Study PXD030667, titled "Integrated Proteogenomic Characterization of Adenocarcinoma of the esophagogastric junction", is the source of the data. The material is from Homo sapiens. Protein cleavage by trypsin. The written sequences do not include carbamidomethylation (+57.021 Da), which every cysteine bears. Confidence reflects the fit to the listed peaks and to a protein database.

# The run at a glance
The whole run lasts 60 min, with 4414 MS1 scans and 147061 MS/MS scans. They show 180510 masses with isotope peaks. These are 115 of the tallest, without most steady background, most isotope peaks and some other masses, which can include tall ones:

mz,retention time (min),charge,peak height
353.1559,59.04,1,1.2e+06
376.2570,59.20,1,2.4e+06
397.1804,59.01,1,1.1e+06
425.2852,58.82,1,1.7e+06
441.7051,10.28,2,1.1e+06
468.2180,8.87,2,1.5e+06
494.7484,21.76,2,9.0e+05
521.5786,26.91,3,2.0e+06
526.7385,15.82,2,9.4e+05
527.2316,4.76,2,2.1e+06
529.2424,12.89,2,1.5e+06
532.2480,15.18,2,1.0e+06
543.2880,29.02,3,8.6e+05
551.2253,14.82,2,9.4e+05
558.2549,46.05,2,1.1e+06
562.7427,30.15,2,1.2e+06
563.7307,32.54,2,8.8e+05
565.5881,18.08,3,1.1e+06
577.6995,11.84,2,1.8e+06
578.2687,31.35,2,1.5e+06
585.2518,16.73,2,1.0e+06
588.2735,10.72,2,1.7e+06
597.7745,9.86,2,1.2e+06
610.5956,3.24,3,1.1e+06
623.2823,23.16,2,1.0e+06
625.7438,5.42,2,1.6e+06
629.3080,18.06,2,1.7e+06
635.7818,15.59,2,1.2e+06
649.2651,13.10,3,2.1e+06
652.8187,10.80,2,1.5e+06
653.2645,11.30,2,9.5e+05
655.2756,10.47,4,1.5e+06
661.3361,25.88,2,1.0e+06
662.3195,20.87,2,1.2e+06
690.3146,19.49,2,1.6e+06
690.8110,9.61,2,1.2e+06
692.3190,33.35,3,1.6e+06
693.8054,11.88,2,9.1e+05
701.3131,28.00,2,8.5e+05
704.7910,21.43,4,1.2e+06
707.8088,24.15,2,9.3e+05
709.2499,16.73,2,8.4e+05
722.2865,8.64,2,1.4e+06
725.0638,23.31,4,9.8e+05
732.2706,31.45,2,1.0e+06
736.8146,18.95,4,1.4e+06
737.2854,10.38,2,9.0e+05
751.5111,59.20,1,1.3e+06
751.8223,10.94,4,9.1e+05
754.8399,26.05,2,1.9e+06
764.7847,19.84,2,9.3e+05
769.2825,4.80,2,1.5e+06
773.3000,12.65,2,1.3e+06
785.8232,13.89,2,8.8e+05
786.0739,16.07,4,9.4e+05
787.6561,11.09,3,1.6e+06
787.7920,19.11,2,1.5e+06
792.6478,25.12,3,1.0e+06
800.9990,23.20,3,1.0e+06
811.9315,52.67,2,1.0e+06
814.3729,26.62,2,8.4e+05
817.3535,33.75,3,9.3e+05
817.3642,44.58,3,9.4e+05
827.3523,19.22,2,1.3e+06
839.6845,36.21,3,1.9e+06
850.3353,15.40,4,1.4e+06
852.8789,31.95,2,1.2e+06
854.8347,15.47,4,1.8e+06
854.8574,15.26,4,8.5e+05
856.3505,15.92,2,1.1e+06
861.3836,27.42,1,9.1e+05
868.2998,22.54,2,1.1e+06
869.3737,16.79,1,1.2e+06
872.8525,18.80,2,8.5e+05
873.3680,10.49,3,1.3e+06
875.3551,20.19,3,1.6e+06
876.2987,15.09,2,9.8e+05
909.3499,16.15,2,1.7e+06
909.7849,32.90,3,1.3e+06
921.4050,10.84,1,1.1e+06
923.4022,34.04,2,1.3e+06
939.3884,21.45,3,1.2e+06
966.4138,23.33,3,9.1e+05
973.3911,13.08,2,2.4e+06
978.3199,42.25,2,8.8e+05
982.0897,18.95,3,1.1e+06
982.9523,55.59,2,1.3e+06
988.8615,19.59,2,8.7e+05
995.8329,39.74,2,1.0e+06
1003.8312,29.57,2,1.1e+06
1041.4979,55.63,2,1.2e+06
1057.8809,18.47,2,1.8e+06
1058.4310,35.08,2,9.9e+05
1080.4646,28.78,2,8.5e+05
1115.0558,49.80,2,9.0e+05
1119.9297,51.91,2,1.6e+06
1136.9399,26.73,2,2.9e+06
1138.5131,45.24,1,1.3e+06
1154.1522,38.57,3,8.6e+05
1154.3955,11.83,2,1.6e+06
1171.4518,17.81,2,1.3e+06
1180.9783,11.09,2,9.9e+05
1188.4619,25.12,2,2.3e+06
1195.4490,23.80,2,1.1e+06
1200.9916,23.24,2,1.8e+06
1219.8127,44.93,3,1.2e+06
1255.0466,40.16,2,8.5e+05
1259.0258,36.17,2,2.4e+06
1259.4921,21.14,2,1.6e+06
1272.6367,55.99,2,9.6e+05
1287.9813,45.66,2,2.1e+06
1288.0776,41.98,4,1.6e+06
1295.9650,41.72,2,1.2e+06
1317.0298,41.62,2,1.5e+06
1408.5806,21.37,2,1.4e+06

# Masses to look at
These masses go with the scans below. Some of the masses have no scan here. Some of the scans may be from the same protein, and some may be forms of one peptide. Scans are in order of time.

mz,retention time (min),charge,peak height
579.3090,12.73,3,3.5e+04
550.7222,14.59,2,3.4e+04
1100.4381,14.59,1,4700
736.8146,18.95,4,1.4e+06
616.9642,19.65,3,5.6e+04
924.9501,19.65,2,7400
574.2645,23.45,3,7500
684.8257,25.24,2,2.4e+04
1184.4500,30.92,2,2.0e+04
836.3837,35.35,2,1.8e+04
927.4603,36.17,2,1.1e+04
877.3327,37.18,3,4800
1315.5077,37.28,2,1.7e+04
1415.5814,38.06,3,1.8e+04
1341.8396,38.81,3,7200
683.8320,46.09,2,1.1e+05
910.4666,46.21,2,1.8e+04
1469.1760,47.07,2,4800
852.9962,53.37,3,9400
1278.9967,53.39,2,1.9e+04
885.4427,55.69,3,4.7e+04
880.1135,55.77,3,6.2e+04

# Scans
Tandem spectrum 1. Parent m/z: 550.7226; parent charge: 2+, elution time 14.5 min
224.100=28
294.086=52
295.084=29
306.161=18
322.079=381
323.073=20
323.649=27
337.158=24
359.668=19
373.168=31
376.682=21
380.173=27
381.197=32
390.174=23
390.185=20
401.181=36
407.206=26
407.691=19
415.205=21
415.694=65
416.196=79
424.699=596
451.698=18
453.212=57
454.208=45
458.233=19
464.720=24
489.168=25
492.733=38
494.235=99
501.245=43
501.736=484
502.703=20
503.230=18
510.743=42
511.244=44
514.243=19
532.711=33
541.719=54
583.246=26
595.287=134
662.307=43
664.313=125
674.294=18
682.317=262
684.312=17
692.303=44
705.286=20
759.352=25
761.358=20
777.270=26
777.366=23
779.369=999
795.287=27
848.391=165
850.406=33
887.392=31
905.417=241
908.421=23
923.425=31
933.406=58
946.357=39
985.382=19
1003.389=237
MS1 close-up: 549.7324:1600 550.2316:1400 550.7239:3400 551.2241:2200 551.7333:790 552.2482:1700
Matched peaks:
y7+: 779.369
y8-H3PO4++: 424.699
precursor-H3PO4++: 501.736
b3+: 322.079
y6+: 682.317
y9-H3PO4+: 905.417
y9+: 1003.389
y8-H3PO4+: 848.391
y5+: 595.287
y6-H2O+: 664.313
y4+: 494.235
y9-H3PO4++: 453.212
precursor-H2O++: 541.719
a3+: 294.086
y8+: 946.357
internal-PSTS: 373.168
b3-H3PO4+: 224.100
b8+: 795.287
y3+: 407.206
b8-H2O+: 777.270
y7++: 390.185
y7-H2O+: 761.358
y9-H2O+: 985.382
y2+: 306.161
Likeliest peptide: PGS[Phospho]PSTSTMR - very strong, 99%
Protein: Transformation/transcription domain-associated protein (TRRAP, Q9Y4A5)

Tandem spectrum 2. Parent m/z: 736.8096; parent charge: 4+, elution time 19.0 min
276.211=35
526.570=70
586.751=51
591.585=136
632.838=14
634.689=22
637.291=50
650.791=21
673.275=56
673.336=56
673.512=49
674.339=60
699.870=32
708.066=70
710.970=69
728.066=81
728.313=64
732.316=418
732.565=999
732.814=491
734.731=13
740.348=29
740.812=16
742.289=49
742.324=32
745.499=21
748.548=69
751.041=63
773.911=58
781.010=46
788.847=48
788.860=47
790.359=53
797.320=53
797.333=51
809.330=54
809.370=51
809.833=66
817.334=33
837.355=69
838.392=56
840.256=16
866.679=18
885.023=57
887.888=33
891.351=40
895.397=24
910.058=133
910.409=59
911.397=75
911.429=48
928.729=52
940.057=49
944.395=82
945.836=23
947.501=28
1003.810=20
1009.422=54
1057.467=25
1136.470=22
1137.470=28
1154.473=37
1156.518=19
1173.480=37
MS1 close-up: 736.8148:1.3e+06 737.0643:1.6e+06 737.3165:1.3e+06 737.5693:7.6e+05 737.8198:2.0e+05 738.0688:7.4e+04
Matched peaks: none
Likeliest peptide: unknown

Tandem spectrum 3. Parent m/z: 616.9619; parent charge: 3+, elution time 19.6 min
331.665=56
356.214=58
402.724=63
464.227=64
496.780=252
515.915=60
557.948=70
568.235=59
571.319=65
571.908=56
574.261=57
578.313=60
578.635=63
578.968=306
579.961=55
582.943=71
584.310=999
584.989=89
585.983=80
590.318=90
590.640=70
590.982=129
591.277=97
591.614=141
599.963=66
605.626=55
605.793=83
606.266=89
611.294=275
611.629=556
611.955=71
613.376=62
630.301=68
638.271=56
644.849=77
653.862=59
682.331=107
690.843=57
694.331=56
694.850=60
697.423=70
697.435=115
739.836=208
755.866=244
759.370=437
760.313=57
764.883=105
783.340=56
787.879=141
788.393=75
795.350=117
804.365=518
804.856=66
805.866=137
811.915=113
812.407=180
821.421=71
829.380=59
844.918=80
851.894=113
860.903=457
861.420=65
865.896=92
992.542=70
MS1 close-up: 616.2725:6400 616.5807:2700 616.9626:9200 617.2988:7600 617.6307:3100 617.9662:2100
Matched peaks:
precursor-H3PO4+++: 584.310
precursor-NH3+++ isotope: 611.629
y15++: 804.365
y16++: 860.903
y8+: 759.370
precursor-NH3+++: 611.294
b9-H3PO4++: 496.780
y14++: 739.836
y15-H2O++: 795.350
b6+: 697.435
y16-H2O++: 851.894
y16-H3PO4++: 811.915
y6+: 591.277
y12-H3PO4++: 605.793
b12-H3PO4++: 644.849
b9-H3PO4+: 992.542
y11-NH3++: 568.235
b16-NH3++: 829.380
y14-H3PO4++: 690.843
y6-NH3+: 574.261
y7++: 331.665
Likeliest peptide: KLEGIRPES[Phospho]PAQGSGSR - very strong, 99%
Protein: Paladin (PALD1, Q9ULE6)

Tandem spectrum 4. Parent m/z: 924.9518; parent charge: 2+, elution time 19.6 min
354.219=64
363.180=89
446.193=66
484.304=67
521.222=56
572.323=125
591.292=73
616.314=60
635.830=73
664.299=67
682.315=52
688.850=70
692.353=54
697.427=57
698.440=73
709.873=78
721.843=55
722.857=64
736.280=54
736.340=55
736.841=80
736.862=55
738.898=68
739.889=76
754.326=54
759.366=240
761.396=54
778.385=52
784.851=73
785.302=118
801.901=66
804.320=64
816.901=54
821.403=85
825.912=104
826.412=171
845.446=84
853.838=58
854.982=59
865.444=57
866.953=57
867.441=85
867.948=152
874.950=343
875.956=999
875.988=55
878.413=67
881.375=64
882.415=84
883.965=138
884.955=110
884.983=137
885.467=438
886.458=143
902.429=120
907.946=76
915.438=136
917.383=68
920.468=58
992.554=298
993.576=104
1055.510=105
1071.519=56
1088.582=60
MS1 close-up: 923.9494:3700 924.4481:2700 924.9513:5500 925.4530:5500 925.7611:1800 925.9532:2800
Matched peaks:
precursor-H3PO4++: 875.956
b9-H3PO4+: 992.554
y8+: 759.366
y6+: 591.292
y5-NH3+: 446.193
b6+: 697.427
Likeliest peptide: KLEGIRPES[Phospho]PAQGSGSR - weak, 60%
Protein: Paladin (PALD1, Q9ULE6), if the peptide is right

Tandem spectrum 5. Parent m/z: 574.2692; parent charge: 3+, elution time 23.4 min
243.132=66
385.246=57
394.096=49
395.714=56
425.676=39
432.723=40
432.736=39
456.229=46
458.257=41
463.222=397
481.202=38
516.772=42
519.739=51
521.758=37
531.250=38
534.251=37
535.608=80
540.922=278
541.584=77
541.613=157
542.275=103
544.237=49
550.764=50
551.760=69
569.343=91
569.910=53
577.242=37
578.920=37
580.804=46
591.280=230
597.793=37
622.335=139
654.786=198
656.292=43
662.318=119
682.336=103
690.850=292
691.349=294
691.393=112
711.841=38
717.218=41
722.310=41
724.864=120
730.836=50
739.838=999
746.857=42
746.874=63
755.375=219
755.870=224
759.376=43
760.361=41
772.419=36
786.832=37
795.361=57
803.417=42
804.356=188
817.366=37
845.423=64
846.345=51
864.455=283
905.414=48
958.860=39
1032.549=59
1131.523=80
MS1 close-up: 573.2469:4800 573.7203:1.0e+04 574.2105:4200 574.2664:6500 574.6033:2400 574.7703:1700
Against scan 3, the neutral mass is about 128.08 Da lighter. Recurring here: that scan's y6+, y8+, y14++ and y15++.
Matched peaks:
y14++: 739.838
y5+: 463.222
y14-H3PO4++ isotope: 691.349
y14-H3PO4++: 690.850
b8-H3PO4+: 864.455
y6+: 591.280
y15-H3PO4++ isotope: 755.870
y15-H3PO4++: 755.375
y12++: 654.786
y15++: 804.356
precursor-H3PO4+++: 541.613
b15-H3PO4++: 724.864
y7+: 662.318
b5+: 569.343
b2+: 243.132
b10-H3PO4+: 1032.549
y15-H2O++: 795.361
y14-H2O++: 730.836
internal-PES[Phospho]: 394.096
b11-H3PO4++: 580.804
y8+: 759.376
b10-H3PO4++: 516.772
b8-H3PO4++: 432.736
Likeliest peptide: LEGIRPES[Phospho]PAQGSGSR - very strong, 99%
Protein: Paladin (PALD1, Q9ULE6)

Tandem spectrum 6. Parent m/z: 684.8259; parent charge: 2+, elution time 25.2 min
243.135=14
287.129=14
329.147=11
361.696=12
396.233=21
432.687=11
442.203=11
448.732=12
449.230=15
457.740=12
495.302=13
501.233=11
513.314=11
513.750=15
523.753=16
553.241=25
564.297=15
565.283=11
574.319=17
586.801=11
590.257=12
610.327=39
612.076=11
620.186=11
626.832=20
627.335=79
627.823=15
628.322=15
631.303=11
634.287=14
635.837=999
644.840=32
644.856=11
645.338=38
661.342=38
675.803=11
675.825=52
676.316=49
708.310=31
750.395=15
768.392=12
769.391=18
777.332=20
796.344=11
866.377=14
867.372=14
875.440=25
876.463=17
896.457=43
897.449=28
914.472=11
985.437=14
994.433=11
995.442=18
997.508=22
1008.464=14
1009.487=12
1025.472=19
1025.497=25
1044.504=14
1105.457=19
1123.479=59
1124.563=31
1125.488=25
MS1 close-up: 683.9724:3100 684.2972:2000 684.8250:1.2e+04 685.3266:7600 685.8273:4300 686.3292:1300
Matched peaks:
precursor-H3PO4++: 635.837
b10+: 1123.479
precursor-H2O++: 675.825
precursor-NH3++: 676.316
b9-H3PO4+: 896.457
b6-H3PO4+: 610.327
y6+: 661.342
b11-H3PO4+: 1124.563
b6+: 708.310
y8+: 875.440
b10-H3PO4+: 1025.497
b10-H2O++: 553.241
b4-H3PO4+: 396.233
b7-H2O+: 777.332
b10-H2O+: 1105.457
y5+: 574.319
b8+: 866.377
b5-H3PO4+: 495.302
b8-H3PO4+: 768.392
b9-H3PO4++: 448.732
internal-AQE: 329.147
b9+: 994.433
Likeliest peptide: RGLS[Phospho]VDSAQEVK - very strong, 99%
Protein: Transformation/transcription domain-associated protein (TRRAP, Q9Y4A5)

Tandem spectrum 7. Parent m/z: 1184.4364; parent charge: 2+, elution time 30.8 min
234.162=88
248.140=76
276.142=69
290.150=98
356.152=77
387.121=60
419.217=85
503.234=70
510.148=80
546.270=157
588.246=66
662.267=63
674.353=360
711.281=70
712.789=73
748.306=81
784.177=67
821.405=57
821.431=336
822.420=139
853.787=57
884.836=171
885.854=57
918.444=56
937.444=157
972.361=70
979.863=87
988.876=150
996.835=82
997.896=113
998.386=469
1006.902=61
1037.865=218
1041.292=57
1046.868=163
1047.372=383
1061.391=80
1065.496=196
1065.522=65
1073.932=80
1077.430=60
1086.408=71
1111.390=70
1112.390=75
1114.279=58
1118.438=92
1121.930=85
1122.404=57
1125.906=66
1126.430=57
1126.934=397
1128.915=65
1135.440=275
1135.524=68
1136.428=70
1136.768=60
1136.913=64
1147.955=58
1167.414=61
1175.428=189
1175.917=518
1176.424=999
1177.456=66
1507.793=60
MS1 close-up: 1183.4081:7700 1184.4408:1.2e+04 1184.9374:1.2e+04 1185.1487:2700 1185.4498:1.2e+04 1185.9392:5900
Matched peaks:
precursor-NH3++ isotope: 1176.424
precursor-NH3++: 1175.917
y16++ isotope: 1047.372
y5+: 674.353
y6+: 821.431
precursor-H3PO4++: 1135.440
y16-H2O++: 1037.865
y8+: 1065.496
precursor-H2O++: 1175.428
y14-H3PO4++: 884.836
y16++: 1046.868
y4+: 546.270
y16-H3PO4++: 997.896
y2+: 290.150
a2+: 248.140
y11++: 712.789
y17-H2O++: 1111.390
b5+: 662.267
b8-H2O+: 1041.292
y7-H2O+: 918.444
Likeliest peptide: QFPECDS[Phospho]DEDEDFKQQDR - very strong, 99%
Protein: Septin-5 (SEPTIN5, Q99719)

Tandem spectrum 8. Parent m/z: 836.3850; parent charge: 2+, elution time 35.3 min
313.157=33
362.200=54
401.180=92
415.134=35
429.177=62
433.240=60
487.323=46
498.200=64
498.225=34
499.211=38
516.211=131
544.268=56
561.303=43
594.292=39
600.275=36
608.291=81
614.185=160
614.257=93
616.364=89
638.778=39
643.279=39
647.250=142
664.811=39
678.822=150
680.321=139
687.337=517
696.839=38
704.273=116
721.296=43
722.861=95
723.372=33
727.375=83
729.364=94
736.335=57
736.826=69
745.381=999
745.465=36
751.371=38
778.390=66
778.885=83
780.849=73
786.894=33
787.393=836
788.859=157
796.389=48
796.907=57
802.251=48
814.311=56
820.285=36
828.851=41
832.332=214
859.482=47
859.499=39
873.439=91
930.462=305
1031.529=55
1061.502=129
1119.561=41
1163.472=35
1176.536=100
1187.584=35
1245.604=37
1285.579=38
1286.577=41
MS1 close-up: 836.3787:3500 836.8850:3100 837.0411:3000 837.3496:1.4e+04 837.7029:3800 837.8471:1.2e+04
Matched peaks:
precursor-H3PO4++: 787.393
y12-H3PO4++: 687.337
y5+: 616.364
y12++: 736.335
y9+: 1031.529
y7+: 859.482
y4+: 487.323
y11+ isotope: 1286.577
b12-H3PO4++: 664.811
y11-H3PO4++: 594.292
y11++: 643.279
y11+: 1285.579
b6-H3PO4+: 600.275
y11-H3PO4+: 1187.584
Likeliest peptide: TVWS[Phospho]SGDDKEQLVK - moderate, 75%; TVWSS[Phospho]GDDKEQLVK - very weak, 25%
Positional isomers that this scan does not fully resolve.
Protein: Kunitz-type protease inhibitor 2 (SPINT2, O43291)

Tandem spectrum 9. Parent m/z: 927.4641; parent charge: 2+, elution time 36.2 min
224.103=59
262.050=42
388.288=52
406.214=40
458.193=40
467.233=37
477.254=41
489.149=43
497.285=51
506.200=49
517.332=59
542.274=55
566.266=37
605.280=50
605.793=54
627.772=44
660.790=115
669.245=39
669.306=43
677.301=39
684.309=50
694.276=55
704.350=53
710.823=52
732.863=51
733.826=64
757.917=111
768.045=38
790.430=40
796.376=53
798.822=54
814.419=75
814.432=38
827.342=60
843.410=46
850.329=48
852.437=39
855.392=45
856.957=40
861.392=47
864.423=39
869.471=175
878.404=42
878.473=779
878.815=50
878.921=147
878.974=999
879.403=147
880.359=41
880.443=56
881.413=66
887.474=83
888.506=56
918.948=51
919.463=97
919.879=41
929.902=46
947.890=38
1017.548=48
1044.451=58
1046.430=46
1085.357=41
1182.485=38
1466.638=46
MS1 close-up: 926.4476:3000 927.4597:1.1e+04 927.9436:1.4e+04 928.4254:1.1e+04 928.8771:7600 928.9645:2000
Matched peaks:
precursor-H3PO4++ isotope: 878.974
precursor-H3PO4++: 878.473
b11-NH3++: 660.790
y12++: 757.917
b12++: 733.826
y4+: 517.332
y7+: 888.506
b6-H2O+: 704.350
y3+: 388.288
precursor-NH3++: 918.948
y8+: 1017.548
b12+: 1466.638
b11++: 669.306
b5+: 566.266
Likeliest peptide: AS[Phospho]TLLRDEELEEIKK - weak, 55%; AST[Phospho]LLRDEELEEIKK - very weak, 35%
Positional isomers that this scan does not fully resolve.
Protein: Calcineurin B homologous protein 1 (CHP1, Q99653)

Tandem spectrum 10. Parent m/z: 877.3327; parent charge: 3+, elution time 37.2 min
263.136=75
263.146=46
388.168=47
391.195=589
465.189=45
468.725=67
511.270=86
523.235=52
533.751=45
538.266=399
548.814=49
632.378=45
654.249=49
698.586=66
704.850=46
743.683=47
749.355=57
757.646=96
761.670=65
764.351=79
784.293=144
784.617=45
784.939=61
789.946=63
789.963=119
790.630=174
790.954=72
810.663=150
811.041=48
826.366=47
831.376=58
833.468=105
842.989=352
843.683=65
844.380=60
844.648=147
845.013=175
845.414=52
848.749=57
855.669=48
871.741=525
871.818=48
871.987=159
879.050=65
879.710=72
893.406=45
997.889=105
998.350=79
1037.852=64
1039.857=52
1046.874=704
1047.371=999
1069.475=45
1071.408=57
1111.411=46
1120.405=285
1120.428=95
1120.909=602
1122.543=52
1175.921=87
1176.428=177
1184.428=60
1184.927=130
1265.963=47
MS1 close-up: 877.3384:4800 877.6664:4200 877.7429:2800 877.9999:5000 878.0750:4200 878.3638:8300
Matched peaks:
y16++ isotope: 1047.371
y16++: 1046.874
y17++ isotope: 1120.909
b3+: 391.195
b4+: 538.266
y17++: 1120.405
y18-NH3++ isotope: 1176.428
y18++ isotope: 1184.927
y16-H3PO4++: 997.889
y18-NH3++: 1175.921
y15++: 998.350
b6+: 764.351
b2+: 263.136
y7++: 468.725
y16-H2O++: 1037.852
y18++: 1184.428
y17-H3PO4++: 1071.408
y19++: 1265.963
y17-H2O++: 1111.411
Likeliest peptide: VYQFPECDS[Phospho]DEDEDFKQQDR - strong, 85%
Protein: Septin-5 (SEPTIN5, Q99719)

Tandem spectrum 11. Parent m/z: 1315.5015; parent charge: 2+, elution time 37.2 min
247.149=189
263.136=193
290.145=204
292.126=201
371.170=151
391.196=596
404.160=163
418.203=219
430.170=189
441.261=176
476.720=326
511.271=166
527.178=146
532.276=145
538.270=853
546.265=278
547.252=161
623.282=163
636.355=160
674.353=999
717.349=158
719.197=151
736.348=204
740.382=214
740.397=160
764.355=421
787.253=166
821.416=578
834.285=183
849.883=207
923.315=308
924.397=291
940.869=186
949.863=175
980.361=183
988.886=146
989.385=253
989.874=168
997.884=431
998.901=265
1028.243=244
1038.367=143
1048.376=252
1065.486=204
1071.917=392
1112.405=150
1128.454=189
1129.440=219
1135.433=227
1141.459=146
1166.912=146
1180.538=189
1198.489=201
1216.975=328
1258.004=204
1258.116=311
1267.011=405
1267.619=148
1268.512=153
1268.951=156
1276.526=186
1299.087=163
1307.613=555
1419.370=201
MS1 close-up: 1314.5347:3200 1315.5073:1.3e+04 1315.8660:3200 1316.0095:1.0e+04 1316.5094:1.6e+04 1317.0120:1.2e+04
Same neutral mass as scan 10, in a different charge state and at about the same time. The peaks in common include scan 10's b2+, b3+, b4+ and b6+.
Matched peaks:
y5+: 674.353
b4+: 538.270
b3+: 391.196
y6+: 821.416
y16-H3PO4++: 997.884
b6+: 764.355
y19-H3PO4++: 1216.975
b7+: 924.397
y4+: 546.265
y18-H3PO4++: 1135.433
y3+: 418.203
y2+: 290.145
y8+: 1065.486
b2+: 263.136
y9+: 1180.538
y16-NH3++: 1038.367
Likeliest peptide: VYQFPECDS[Phospho]DEDEDFKQQDR - very strong, 99%
Protein: Septin-5 (SEPTIN5, Q99719)

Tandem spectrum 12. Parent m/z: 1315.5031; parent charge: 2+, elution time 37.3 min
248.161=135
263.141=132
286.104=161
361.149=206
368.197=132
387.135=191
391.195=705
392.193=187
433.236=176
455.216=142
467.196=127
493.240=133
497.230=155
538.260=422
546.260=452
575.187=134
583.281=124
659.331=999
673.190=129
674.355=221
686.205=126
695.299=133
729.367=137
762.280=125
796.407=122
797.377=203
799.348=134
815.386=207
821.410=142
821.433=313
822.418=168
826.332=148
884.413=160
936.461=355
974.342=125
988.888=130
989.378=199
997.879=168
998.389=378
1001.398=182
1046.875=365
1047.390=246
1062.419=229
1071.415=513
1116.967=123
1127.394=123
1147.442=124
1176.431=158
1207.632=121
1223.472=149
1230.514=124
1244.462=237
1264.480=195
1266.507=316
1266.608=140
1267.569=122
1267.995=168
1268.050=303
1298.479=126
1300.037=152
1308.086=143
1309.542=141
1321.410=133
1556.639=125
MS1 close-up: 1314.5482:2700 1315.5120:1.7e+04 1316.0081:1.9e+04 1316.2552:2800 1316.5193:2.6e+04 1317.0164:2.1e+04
The same precursor as scan 11 and at about the same time. The peaks in common include scan 11's b2+, b3+, b4+, y4+, y5+ and y6+.
Matched peaks:
b3+: 391.195
y17-H3PO4++: 1071.415
y4+: 546.260
b4+: 538.260
y16-H3PO4++ isotope: 998.389
y16++: 1046.875
y7+: 936.461
precursor-H3PO4++: 1266.507
y6+: 821.433
y5+: 674.355
y16-H3PO4++: 997.879
b10-H3PO4+: 1223.472
y10+: 1309.542
b2+: 263.141
Likeliest peptide: VYQFPECDS[Phospho]DEDEDFKQQDR - strong, 90%
Protein: Septin-5 (SEPTIN5, Q99719)

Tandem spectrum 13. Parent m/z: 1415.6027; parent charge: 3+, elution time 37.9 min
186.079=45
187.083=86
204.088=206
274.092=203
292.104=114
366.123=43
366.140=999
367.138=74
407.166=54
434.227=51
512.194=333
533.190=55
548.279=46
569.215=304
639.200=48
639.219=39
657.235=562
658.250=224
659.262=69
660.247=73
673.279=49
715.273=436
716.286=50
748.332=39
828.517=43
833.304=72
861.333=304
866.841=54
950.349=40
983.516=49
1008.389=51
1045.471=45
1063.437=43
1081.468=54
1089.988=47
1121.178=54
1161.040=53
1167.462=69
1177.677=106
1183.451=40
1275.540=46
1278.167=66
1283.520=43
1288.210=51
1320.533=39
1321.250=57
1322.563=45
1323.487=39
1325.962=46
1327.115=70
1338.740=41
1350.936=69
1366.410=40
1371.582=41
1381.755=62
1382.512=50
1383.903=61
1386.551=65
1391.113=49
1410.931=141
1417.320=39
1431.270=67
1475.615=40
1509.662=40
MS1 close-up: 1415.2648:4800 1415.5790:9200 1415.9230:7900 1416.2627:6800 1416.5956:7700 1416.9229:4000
Matched peaks: none
Likeliest peptide: unidentified

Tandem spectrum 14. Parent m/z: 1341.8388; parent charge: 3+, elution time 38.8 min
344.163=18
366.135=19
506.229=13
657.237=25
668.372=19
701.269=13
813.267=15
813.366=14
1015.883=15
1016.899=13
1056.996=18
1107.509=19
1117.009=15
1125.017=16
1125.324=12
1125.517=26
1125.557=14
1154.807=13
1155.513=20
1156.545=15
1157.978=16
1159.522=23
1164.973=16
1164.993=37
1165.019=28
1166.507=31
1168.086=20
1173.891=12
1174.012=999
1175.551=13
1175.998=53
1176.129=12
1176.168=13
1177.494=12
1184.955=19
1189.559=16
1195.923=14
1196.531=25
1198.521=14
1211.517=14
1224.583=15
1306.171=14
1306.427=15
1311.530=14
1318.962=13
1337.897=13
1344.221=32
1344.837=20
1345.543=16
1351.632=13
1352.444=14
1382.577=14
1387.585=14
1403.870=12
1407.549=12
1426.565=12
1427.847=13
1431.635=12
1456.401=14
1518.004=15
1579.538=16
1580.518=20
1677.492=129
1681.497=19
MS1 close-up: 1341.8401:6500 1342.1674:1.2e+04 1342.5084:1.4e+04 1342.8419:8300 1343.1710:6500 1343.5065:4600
Matched peaks: none
Likeliest peptide: unassigned

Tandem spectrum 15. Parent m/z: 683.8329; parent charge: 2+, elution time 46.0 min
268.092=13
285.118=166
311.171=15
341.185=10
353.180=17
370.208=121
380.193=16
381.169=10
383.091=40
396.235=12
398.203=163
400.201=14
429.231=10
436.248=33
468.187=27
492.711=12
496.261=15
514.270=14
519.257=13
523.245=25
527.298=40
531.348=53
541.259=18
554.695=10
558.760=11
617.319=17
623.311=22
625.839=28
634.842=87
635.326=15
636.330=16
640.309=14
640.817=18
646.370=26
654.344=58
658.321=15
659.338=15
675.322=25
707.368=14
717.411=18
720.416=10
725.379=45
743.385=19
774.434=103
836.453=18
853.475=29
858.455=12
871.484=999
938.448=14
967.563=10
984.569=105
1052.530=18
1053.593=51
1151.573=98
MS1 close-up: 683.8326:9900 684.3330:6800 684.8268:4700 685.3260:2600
Matched peaks:
y9+: 871.484
b3-H3PO4+: 285.118
b4-H3PO4+: 398.203
y10+: 984.569
y8+: 774.434
y11+: 1151.573
precursor-H3PO4++: 634.842
y5+: 531.348
y11-H3PO4+: 1053.593
y11-H3PO4++: 527.298
b3+: 383.091
y9++: 436.248
y9-H2O+: 853.475
y6+: 646.370
precursor-NH3++: 675.322
b7-H3PO4+: 623.311
y7+: 717.411
internal-PGADSL: 541.259
b10-H3PO4+: 938.448
y12++: 640.309
internal-DSLL: 429.231
y10-NH3+: 967.563
Likeliest peptide: SQS[Phospho]LPGADSLLAK - very strong, 99%
Protein: Transformation/transcription domain-associated protein (TRRAP, Q9Y4A5)

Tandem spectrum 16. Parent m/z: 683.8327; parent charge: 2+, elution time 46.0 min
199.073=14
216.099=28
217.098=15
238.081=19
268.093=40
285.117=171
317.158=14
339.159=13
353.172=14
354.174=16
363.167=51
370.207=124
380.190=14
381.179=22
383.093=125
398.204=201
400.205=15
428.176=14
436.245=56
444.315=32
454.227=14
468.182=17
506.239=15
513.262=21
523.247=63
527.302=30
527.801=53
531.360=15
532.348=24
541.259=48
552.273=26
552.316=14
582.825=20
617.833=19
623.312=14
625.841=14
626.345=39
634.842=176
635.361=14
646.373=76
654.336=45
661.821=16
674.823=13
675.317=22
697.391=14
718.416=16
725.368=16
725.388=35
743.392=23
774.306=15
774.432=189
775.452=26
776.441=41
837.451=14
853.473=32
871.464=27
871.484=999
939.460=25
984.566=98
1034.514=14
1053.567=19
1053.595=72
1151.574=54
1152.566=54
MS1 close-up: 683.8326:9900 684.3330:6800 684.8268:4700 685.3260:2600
The same precursor as scan 15 and at about the same time. Shared peaks include that scan's b3+, y6+, y8+, y9+, y9++, y10+ and y11+.
Matched peaks:
y9+: 871.484
b4-H3PO4+: 398.204
y8+: 774.432
precursor-H3PO4++: 634.842
b3-H3PO4+: 285.117
b3+: 383.093
y10+: 984.566
y6+: 646.373
y11-H3PO4+: 1053.595
y9++: 436.245
y11+: 1151.574
internal-PGADSL: 541.259
y4+: 444.315
y9-H2O+: 853.473
y11-H3PO4++: 527.302
b2+: 216.099
b6-H3PO4+: 552.273
precursor-NH3++: 675.317
b2-NH3+: 199.073
internal-PGADS: 428.176
b7-H3PO4+: 623.312
precursor-H2O++: 674.823
Likeliest peptide: SQS[Phospho]LPGADSLLAK - very strong, 98%
Protein: Transformation/transcription domain-associated protein (TRRAP, Q9Y4A5)

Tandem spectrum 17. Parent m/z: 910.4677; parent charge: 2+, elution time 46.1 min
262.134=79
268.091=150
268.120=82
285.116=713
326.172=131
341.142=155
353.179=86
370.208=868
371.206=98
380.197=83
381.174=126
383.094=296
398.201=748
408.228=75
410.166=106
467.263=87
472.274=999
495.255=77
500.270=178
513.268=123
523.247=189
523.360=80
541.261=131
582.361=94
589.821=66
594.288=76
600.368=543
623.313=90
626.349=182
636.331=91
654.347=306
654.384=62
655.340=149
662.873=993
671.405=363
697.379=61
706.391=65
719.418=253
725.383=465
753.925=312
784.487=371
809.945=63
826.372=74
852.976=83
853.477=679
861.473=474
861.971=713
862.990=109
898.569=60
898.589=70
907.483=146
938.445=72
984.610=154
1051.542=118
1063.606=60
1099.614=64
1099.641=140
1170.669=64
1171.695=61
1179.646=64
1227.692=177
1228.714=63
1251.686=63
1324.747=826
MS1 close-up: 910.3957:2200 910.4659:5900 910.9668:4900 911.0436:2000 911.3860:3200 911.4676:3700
Relative to scan 15, the neutral mass is about 453.27 Da heavier. Recurring here: scan 15's b3+. Moved by the same mass: scan 15's y5+ to 984.610 (y9+ here), y6+ to 1099.641 (y10+ here), y7+ to 1170.669 (y11+ here), y8+ to 1227.692 (y12+ here), y9+ to 1324.747 (y13+ here).
Matched peaks:
y4+: 472.274
y13++: 662.873
y13+: 1324.747
b4-H3PO4+: 398.201
precursor-H3PO4++ isotope: 861.971
b3-H3PO4+: 285.116
y5+: 600.368
precursor-H3PO4++: 861.473
y7+: 784.487
y6+: 671.405
y15-H3PO4++: 753.925
b3+: 383.094
y14++: 719.418
y12+: 1227.692
internal-PGAD: 341.142
y9+: 984.610
y10+: 1099.641
internal-PID: 326.172
internal-PGADSL: 541.261
b11-H3PO4+: 1051.542
y5-H2O+: 582.361
b7-H3PO4+: 623.313
b5-H3PO4+: 495.255
b10-H3PO4+: 938.445
y11+: 1170.669
y6-NH3+: 654.384
Likeliest peptide: SQS[Phospho]LPGADSLLAKPIDK - strong, 95%
Protein: Transformation/transcription domain-associated protein (TRRAP, Q9Y4A5)

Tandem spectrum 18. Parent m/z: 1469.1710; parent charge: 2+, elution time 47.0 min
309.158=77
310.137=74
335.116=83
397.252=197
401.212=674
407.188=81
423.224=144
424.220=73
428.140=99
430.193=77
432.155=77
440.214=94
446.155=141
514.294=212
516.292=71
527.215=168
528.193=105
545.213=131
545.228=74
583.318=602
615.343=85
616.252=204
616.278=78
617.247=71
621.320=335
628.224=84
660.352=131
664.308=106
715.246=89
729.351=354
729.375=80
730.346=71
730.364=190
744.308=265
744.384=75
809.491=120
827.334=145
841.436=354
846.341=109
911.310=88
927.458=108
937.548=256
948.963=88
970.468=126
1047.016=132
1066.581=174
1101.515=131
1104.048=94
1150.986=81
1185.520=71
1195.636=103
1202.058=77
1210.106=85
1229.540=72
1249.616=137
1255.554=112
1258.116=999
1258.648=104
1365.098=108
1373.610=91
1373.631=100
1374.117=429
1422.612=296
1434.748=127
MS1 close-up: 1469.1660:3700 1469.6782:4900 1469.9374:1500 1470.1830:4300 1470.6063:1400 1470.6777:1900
Matched peaks:
y24++: 1258.116
y3+: 401.212
y7+: 841.436
internal-PPDLPT: 621.320
y4+: 514.294
b8-H2O+: 827.334
internal-PPDL: 423.224
internal-PTPGS: 440.214
y5+: 615.343
y6+: 744.384
internal-PPD: 310.137
Likeliest peptide: S[Phospho]SPAPPDLPTPGSAAGVQQEEPETIPER - moderate, 75%; SS[Phospho]PAPPDLPTPGSAAGVQQEEPETIPER - very weak, 15%
Positional isomers that this scan does not fully resolve.
Protein: Zinc finger and SCAN domain-containing protein 18 (ZSCAN18, Q8TBC5)

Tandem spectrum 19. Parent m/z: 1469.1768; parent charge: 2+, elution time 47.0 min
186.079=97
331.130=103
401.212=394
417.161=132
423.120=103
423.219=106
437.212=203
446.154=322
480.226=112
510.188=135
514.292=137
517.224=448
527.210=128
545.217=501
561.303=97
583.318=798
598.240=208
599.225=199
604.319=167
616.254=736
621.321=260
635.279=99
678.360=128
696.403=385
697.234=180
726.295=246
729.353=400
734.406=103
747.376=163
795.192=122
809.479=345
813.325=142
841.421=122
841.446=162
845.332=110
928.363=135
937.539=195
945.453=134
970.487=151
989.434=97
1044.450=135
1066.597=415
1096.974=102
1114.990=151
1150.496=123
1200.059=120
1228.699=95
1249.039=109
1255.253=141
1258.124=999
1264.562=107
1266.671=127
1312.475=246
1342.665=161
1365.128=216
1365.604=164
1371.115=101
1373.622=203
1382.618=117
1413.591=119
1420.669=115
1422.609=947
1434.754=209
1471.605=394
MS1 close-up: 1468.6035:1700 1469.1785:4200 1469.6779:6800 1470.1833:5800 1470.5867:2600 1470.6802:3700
Matched peaks:
y24++: 1258.124
y3+: 401.212
b6-H2O+: 599.225
b8-H3PO4+: 747.376
y7+: 841.446
y8+: 970.487
y4+: 514.292
b10-H3PO4+: 945.453
b8+: 845.332
b4+: 423.120
Likeliest peptide: S[Phospho]SPAPPDLPTPGSAAGVQQEEPETIPER - moderate, 80%; SS[Phospho]PAPPDLPTPGSAAGVQQEEPETIPER - very weak, 5%
Positional isomers that this scan does not fully resolve.
Protein: Zinc finger and SCAN domain-containing protein 18 (ZSCAN18, Q8TBC5)

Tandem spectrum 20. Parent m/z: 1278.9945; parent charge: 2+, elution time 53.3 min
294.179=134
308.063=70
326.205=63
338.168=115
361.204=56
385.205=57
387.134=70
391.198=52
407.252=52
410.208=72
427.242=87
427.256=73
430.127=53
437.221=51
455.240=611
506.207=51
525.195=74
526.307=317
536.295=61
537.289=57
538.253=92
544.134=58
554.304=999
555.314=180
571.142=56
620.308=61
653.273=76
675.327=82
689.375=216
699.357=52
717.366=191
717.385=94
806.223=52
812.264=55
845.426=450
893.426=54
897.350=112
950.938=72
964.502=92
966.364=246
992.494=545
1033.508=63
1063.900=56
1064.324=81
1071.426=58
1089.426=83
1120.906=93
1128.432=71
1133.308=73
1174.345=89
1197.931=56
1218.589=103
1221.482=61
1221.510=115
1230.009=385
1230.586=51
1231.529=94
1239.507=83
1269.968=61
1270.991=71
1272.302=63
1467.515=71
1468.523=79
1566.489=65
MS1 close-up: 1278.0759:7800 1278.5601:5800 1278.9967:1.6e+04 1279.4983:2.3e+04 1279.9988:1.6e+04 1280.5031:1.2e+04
Matched peaks:
b5+: 554.304
b4+: 455.240
b8+: 992.494
b7+: 845.426
precursor-H3PO4++: 1230.009
a5+: 526.307
y8-H3PO4+: 966.364
a6+: 689.375
b6+: 717.366
y2+: 294.179
y7+: 897.350
b10+: 1218.589
y4+: 538.253
a8+: 964.502
a4+: 427.242
y8+: 1064.324
y12-H3PO4+ isotope: 1468.523
y5+: 653.273
y12-H3PO4+: 1467.515
internal-PEC: 387.134
b5-H2O+: 536.295
precursor-H2O++: 1269.968
y17-H3PO4++: 1071.426
y3-H2O+: 391.198
b6-H2O+: 699.357
b4-H2O+: 437.221
Likeliest peptide: FGIHVYQFPECDS[Phospho]DEDEDFK - very strong, 99%
Protein: Septin-5 (SEPTIN5, Q99719)

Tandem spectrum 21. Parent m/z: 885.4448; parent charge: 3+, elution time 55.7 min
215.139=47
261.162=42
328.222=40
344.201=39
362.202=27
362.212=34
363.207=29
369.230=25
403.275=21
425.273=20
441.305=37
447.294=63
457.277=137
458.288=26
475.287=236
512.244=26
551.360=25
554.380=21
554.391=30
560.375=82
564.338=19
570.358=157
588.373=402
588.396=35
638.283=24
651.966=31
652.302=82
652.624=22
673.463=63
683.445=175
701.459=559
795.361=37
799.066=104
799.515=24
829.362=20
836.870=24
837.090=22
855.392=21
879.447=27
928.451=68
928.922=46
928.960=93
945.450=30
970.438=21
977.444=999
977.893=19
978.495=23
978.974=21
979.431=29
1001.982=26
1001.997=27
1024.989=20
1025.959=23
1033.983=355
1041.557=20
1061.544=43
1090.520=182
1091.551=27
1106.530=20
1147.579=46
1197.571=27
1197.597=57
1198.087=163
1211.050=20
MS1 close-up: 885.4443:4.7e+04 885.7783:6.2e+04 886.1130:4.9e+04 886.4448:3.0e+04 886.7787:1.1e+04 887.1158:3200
Matched peaks:
y19++: 977.444
b6+: 701.459
b5+: 588.373
y20++: 1033.983
b4+: 475.287
y21++: 1090.520
b6-H2O+: 683.445
b5-H2O+: 570.358
b4-H2O+: 457.277
y19-H3PO4++ isotope: 928.960
a5+: 560.375
y19-H3PO4++: 928.451
a6+: 673.463
a4+: 447.294
y23++: 1197.597
internal-IT: 215.139
y18++: 928.922
b2+: 261.162
internal-ITL: 328.222
b3-H2O+: 344.201
y7+: 795.361
internal-ITLL: 441.305
b3+: 362.212
y19-CH4SO++: 945.450
precursor-H2O+++: 879.447
internal-PGGAQT: 512.244
y20-CH4SO++: 1001.982
y20-H2O++: 1024.989
y21-H3PO4++: 1041.557
Likeliest peptide: FITLLLPGGAQTAVRPGS[Phospho]PSTSTM[Oxidation]R - moderate, 80%
Protein: Transformation/transcription domain-associated protein (TRRAP, Q9Y4A5), if the peptide is right

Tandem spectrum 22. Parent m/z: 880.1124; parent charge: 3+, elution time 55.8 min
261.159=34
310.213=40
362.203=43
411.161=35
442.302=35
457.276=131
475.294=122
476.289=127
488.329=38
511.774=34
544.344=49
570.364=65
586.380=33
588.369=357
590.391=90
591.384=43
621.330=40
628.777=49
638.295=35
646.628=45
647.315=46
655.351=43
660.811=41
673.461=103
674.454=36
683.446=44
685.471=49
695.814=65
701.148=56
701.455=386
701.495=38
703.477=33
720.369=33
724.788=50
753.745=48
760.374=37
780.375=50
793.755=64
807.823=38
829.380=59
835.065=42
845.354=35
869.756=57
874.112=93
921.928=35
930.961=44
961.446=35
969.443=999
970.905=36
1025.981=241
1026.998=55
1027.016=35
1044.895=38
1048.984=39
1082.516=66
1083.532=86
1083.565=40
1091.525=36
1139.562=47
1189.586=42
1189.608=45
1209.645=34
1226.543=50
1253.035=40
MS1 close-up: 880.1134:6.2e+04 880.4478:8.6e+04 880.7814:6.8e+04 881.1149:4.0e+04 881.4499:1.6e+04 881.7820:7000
Matched peaks:
y19++: 969.443
b6+: 701.455
b5+: 588.369
y20++: 1025.981
b4-H2O+: 457.276
b4+: 475.294
a6+: 673.461
precursor-H2O+++: 874.112
y21++: 1082.516
b5-H2O+: 570.364
y11++: 628.777
y23++: 1189.608
b6-H2O+: 683.446
b3+: 362.203
b2+: 261.159
Likeliest peptide: FITLLLPGGAQTAVRPGS[Phospho]PSTSTMR - weak, 40%; FITLLLPGGAQTAVRPGSPS[Phospho]TSTMR - very weak, 20%; FITLLLPGGAQTAVRPGSPSTS[Phospho]TMR - very weak, 15%; FITLLLPGGAQTAVRPGSPST[Phospho]STMR - very weak, 5%
Positional isomers that this scan does not fully resolve.
Protein: Transformation/transcription domain-associated protein (TRRAP, Q9Y4A5)

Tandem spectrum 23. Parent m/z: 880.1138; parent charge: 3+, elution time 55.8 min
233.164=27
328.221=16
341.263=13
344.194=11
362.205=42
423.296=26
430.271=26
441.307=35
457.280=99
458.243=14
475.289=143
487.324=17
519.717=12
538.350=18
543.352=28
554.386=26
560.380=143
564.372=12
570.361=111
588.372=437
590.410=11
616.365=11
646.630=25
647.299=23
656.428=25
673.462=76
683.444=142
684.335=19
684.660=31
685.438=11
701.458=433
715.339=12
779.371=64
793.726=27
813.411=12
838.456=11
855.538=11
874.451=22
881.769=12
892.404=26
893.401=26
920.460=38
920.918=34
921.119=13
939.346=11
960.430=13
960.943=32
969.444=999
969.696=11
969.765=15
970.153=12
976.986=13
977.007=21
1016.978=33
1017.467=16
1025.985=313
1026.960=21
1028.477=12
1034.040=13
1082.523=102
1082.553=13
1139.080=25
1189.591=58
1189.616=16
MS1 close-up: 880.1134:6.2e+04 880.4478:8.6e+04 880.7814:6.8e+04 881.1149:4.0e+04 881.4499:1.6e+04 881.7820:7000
Matched peaks:
y19++: 969.444
b5+: 588.372
b6+: 701.458
y20++: 1025.985
a5+: 560.380
b4+: 475.289
b6-H2O+: 683.444
b5-H2O+: 570.361
y21++: 1082.523
b4-H2O+: 457.280
a6+: 673.462
y7+: 779.371
y23++: 1189.591
b3+: 362.205
y19-H3PO4++: 920.460
internal-ITLL: 441.307
y18++: 920.918
y20-H2O++: 1016.978
a2+: 233.164
y17++: 892.404
y22++: 1139.080
y20-H3PO4++: 977.007
y20-NH3++: 1017.467
internal-ITL: 328.221
y19-H2O++: 960.430
b8+: 855.538
b3-H2O+: 344.194
Likeliest peptide: FITLLLPGGAQTAVRPGS[Phospho]PSTSTMR - strong, 85%
Protein: Transformation/transcription domain-associated protein (TRRAP, Q9Y4A5)

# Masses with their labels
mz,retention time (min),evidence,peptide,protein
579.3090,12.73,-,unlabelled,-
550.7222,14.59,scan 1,PGS[Phospho]PSTSTMR,TRRAP
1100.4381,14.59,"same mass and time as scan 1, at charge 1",PGS[Phospho]PSTSTMR,TRRAP
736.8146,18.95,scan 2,unlabelled,-
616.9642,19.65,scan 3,KLEGIRPES[Phospho]PAQGSGSR,PALD1
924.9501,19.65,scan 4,KLEGIRPES[Phospho]PAQGSGSR (uncertain),"PALD1, if the peptide is right"
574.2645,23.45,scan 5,LEGIRPES[Phospho]PAQGSGSR,PALD1
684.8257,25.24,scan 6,RGLS[Phospho]VDSAQEVK,TRRAP
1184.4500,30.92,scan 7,QFPECDS[Phospho]DEDEDFKQQDR,SEPTIN5
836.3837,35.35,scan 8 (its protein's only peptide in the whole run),TVWS[Phospho]SGDDKEQLVK (site uncertain),SPINT2 (rests on one peptide)
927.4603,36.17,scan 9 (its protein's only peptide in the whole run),AS[Phospho]TLLRDEELEEIKK (site uncertain),CHP1 (rests on one peptide)
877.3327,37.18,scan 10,VYQFPECDS[Phospho]DEDEDFKQQDR,SEPTIN5
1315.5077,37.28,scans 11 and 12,VYQFPECDS[Phospho]DEDEDFKQQDR,SEPTIN5
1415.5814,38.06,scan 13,unlabelled,-
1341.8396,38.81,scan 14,unlabelled,-
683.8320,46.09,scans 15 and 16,SQS[Phospho]LPGADSLLAK,TRRAP
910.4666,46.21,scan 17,SQS[Phospho]LPGADSLLAKPIDK,TRRAP
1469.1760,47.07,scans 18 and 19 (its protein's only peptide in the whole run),S[Phospho]SPAPPDLPTPGSAAGVQQEEPETIPER (site uncertain),ZSCAN18 (rests on one peptide)
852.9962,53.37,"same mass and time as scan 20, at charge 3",FGIHVYQFPECDS[Phospho]DEDEDFK,SEPTIN5
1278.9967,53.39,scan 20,FGIHVYQFPECDS[Phospho]DEDEDFK,SEPTIN5
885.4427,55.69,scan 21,FITLLLPGGAQTAVRPGS[Phospho]PSTSTM[Oxidation]R (uncertain),"TRRAP, if the peptide is right"
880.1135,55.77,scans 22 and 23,FITLLLPGGAQTAVRPGS[Phospho]PSTSTMR,TRRAP

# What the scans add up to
- Scans 1, 6, 15, 16, 17, 22 and 23: 5 peptides of Transformation/transcription domain-associated protein (TRRAP, Q9Y4A5). These scans cover residues 1611-1635, 2048-2059 and 2075-2091 of its 3859 residues. Scan 21 may belong here too.
- Scans 3 and 5: 2 peptides of Paladin (PALD1, Q9ULE6). These scans cover residues 398-414 of its 856 residues. Scan 4 may belong here too.
- Scans 7, 10, 11, 12 and 20: 3 peptides of Septin-5 (SEPTIN5, Q99719). These scans cover residues 213-236 of its 369 residues.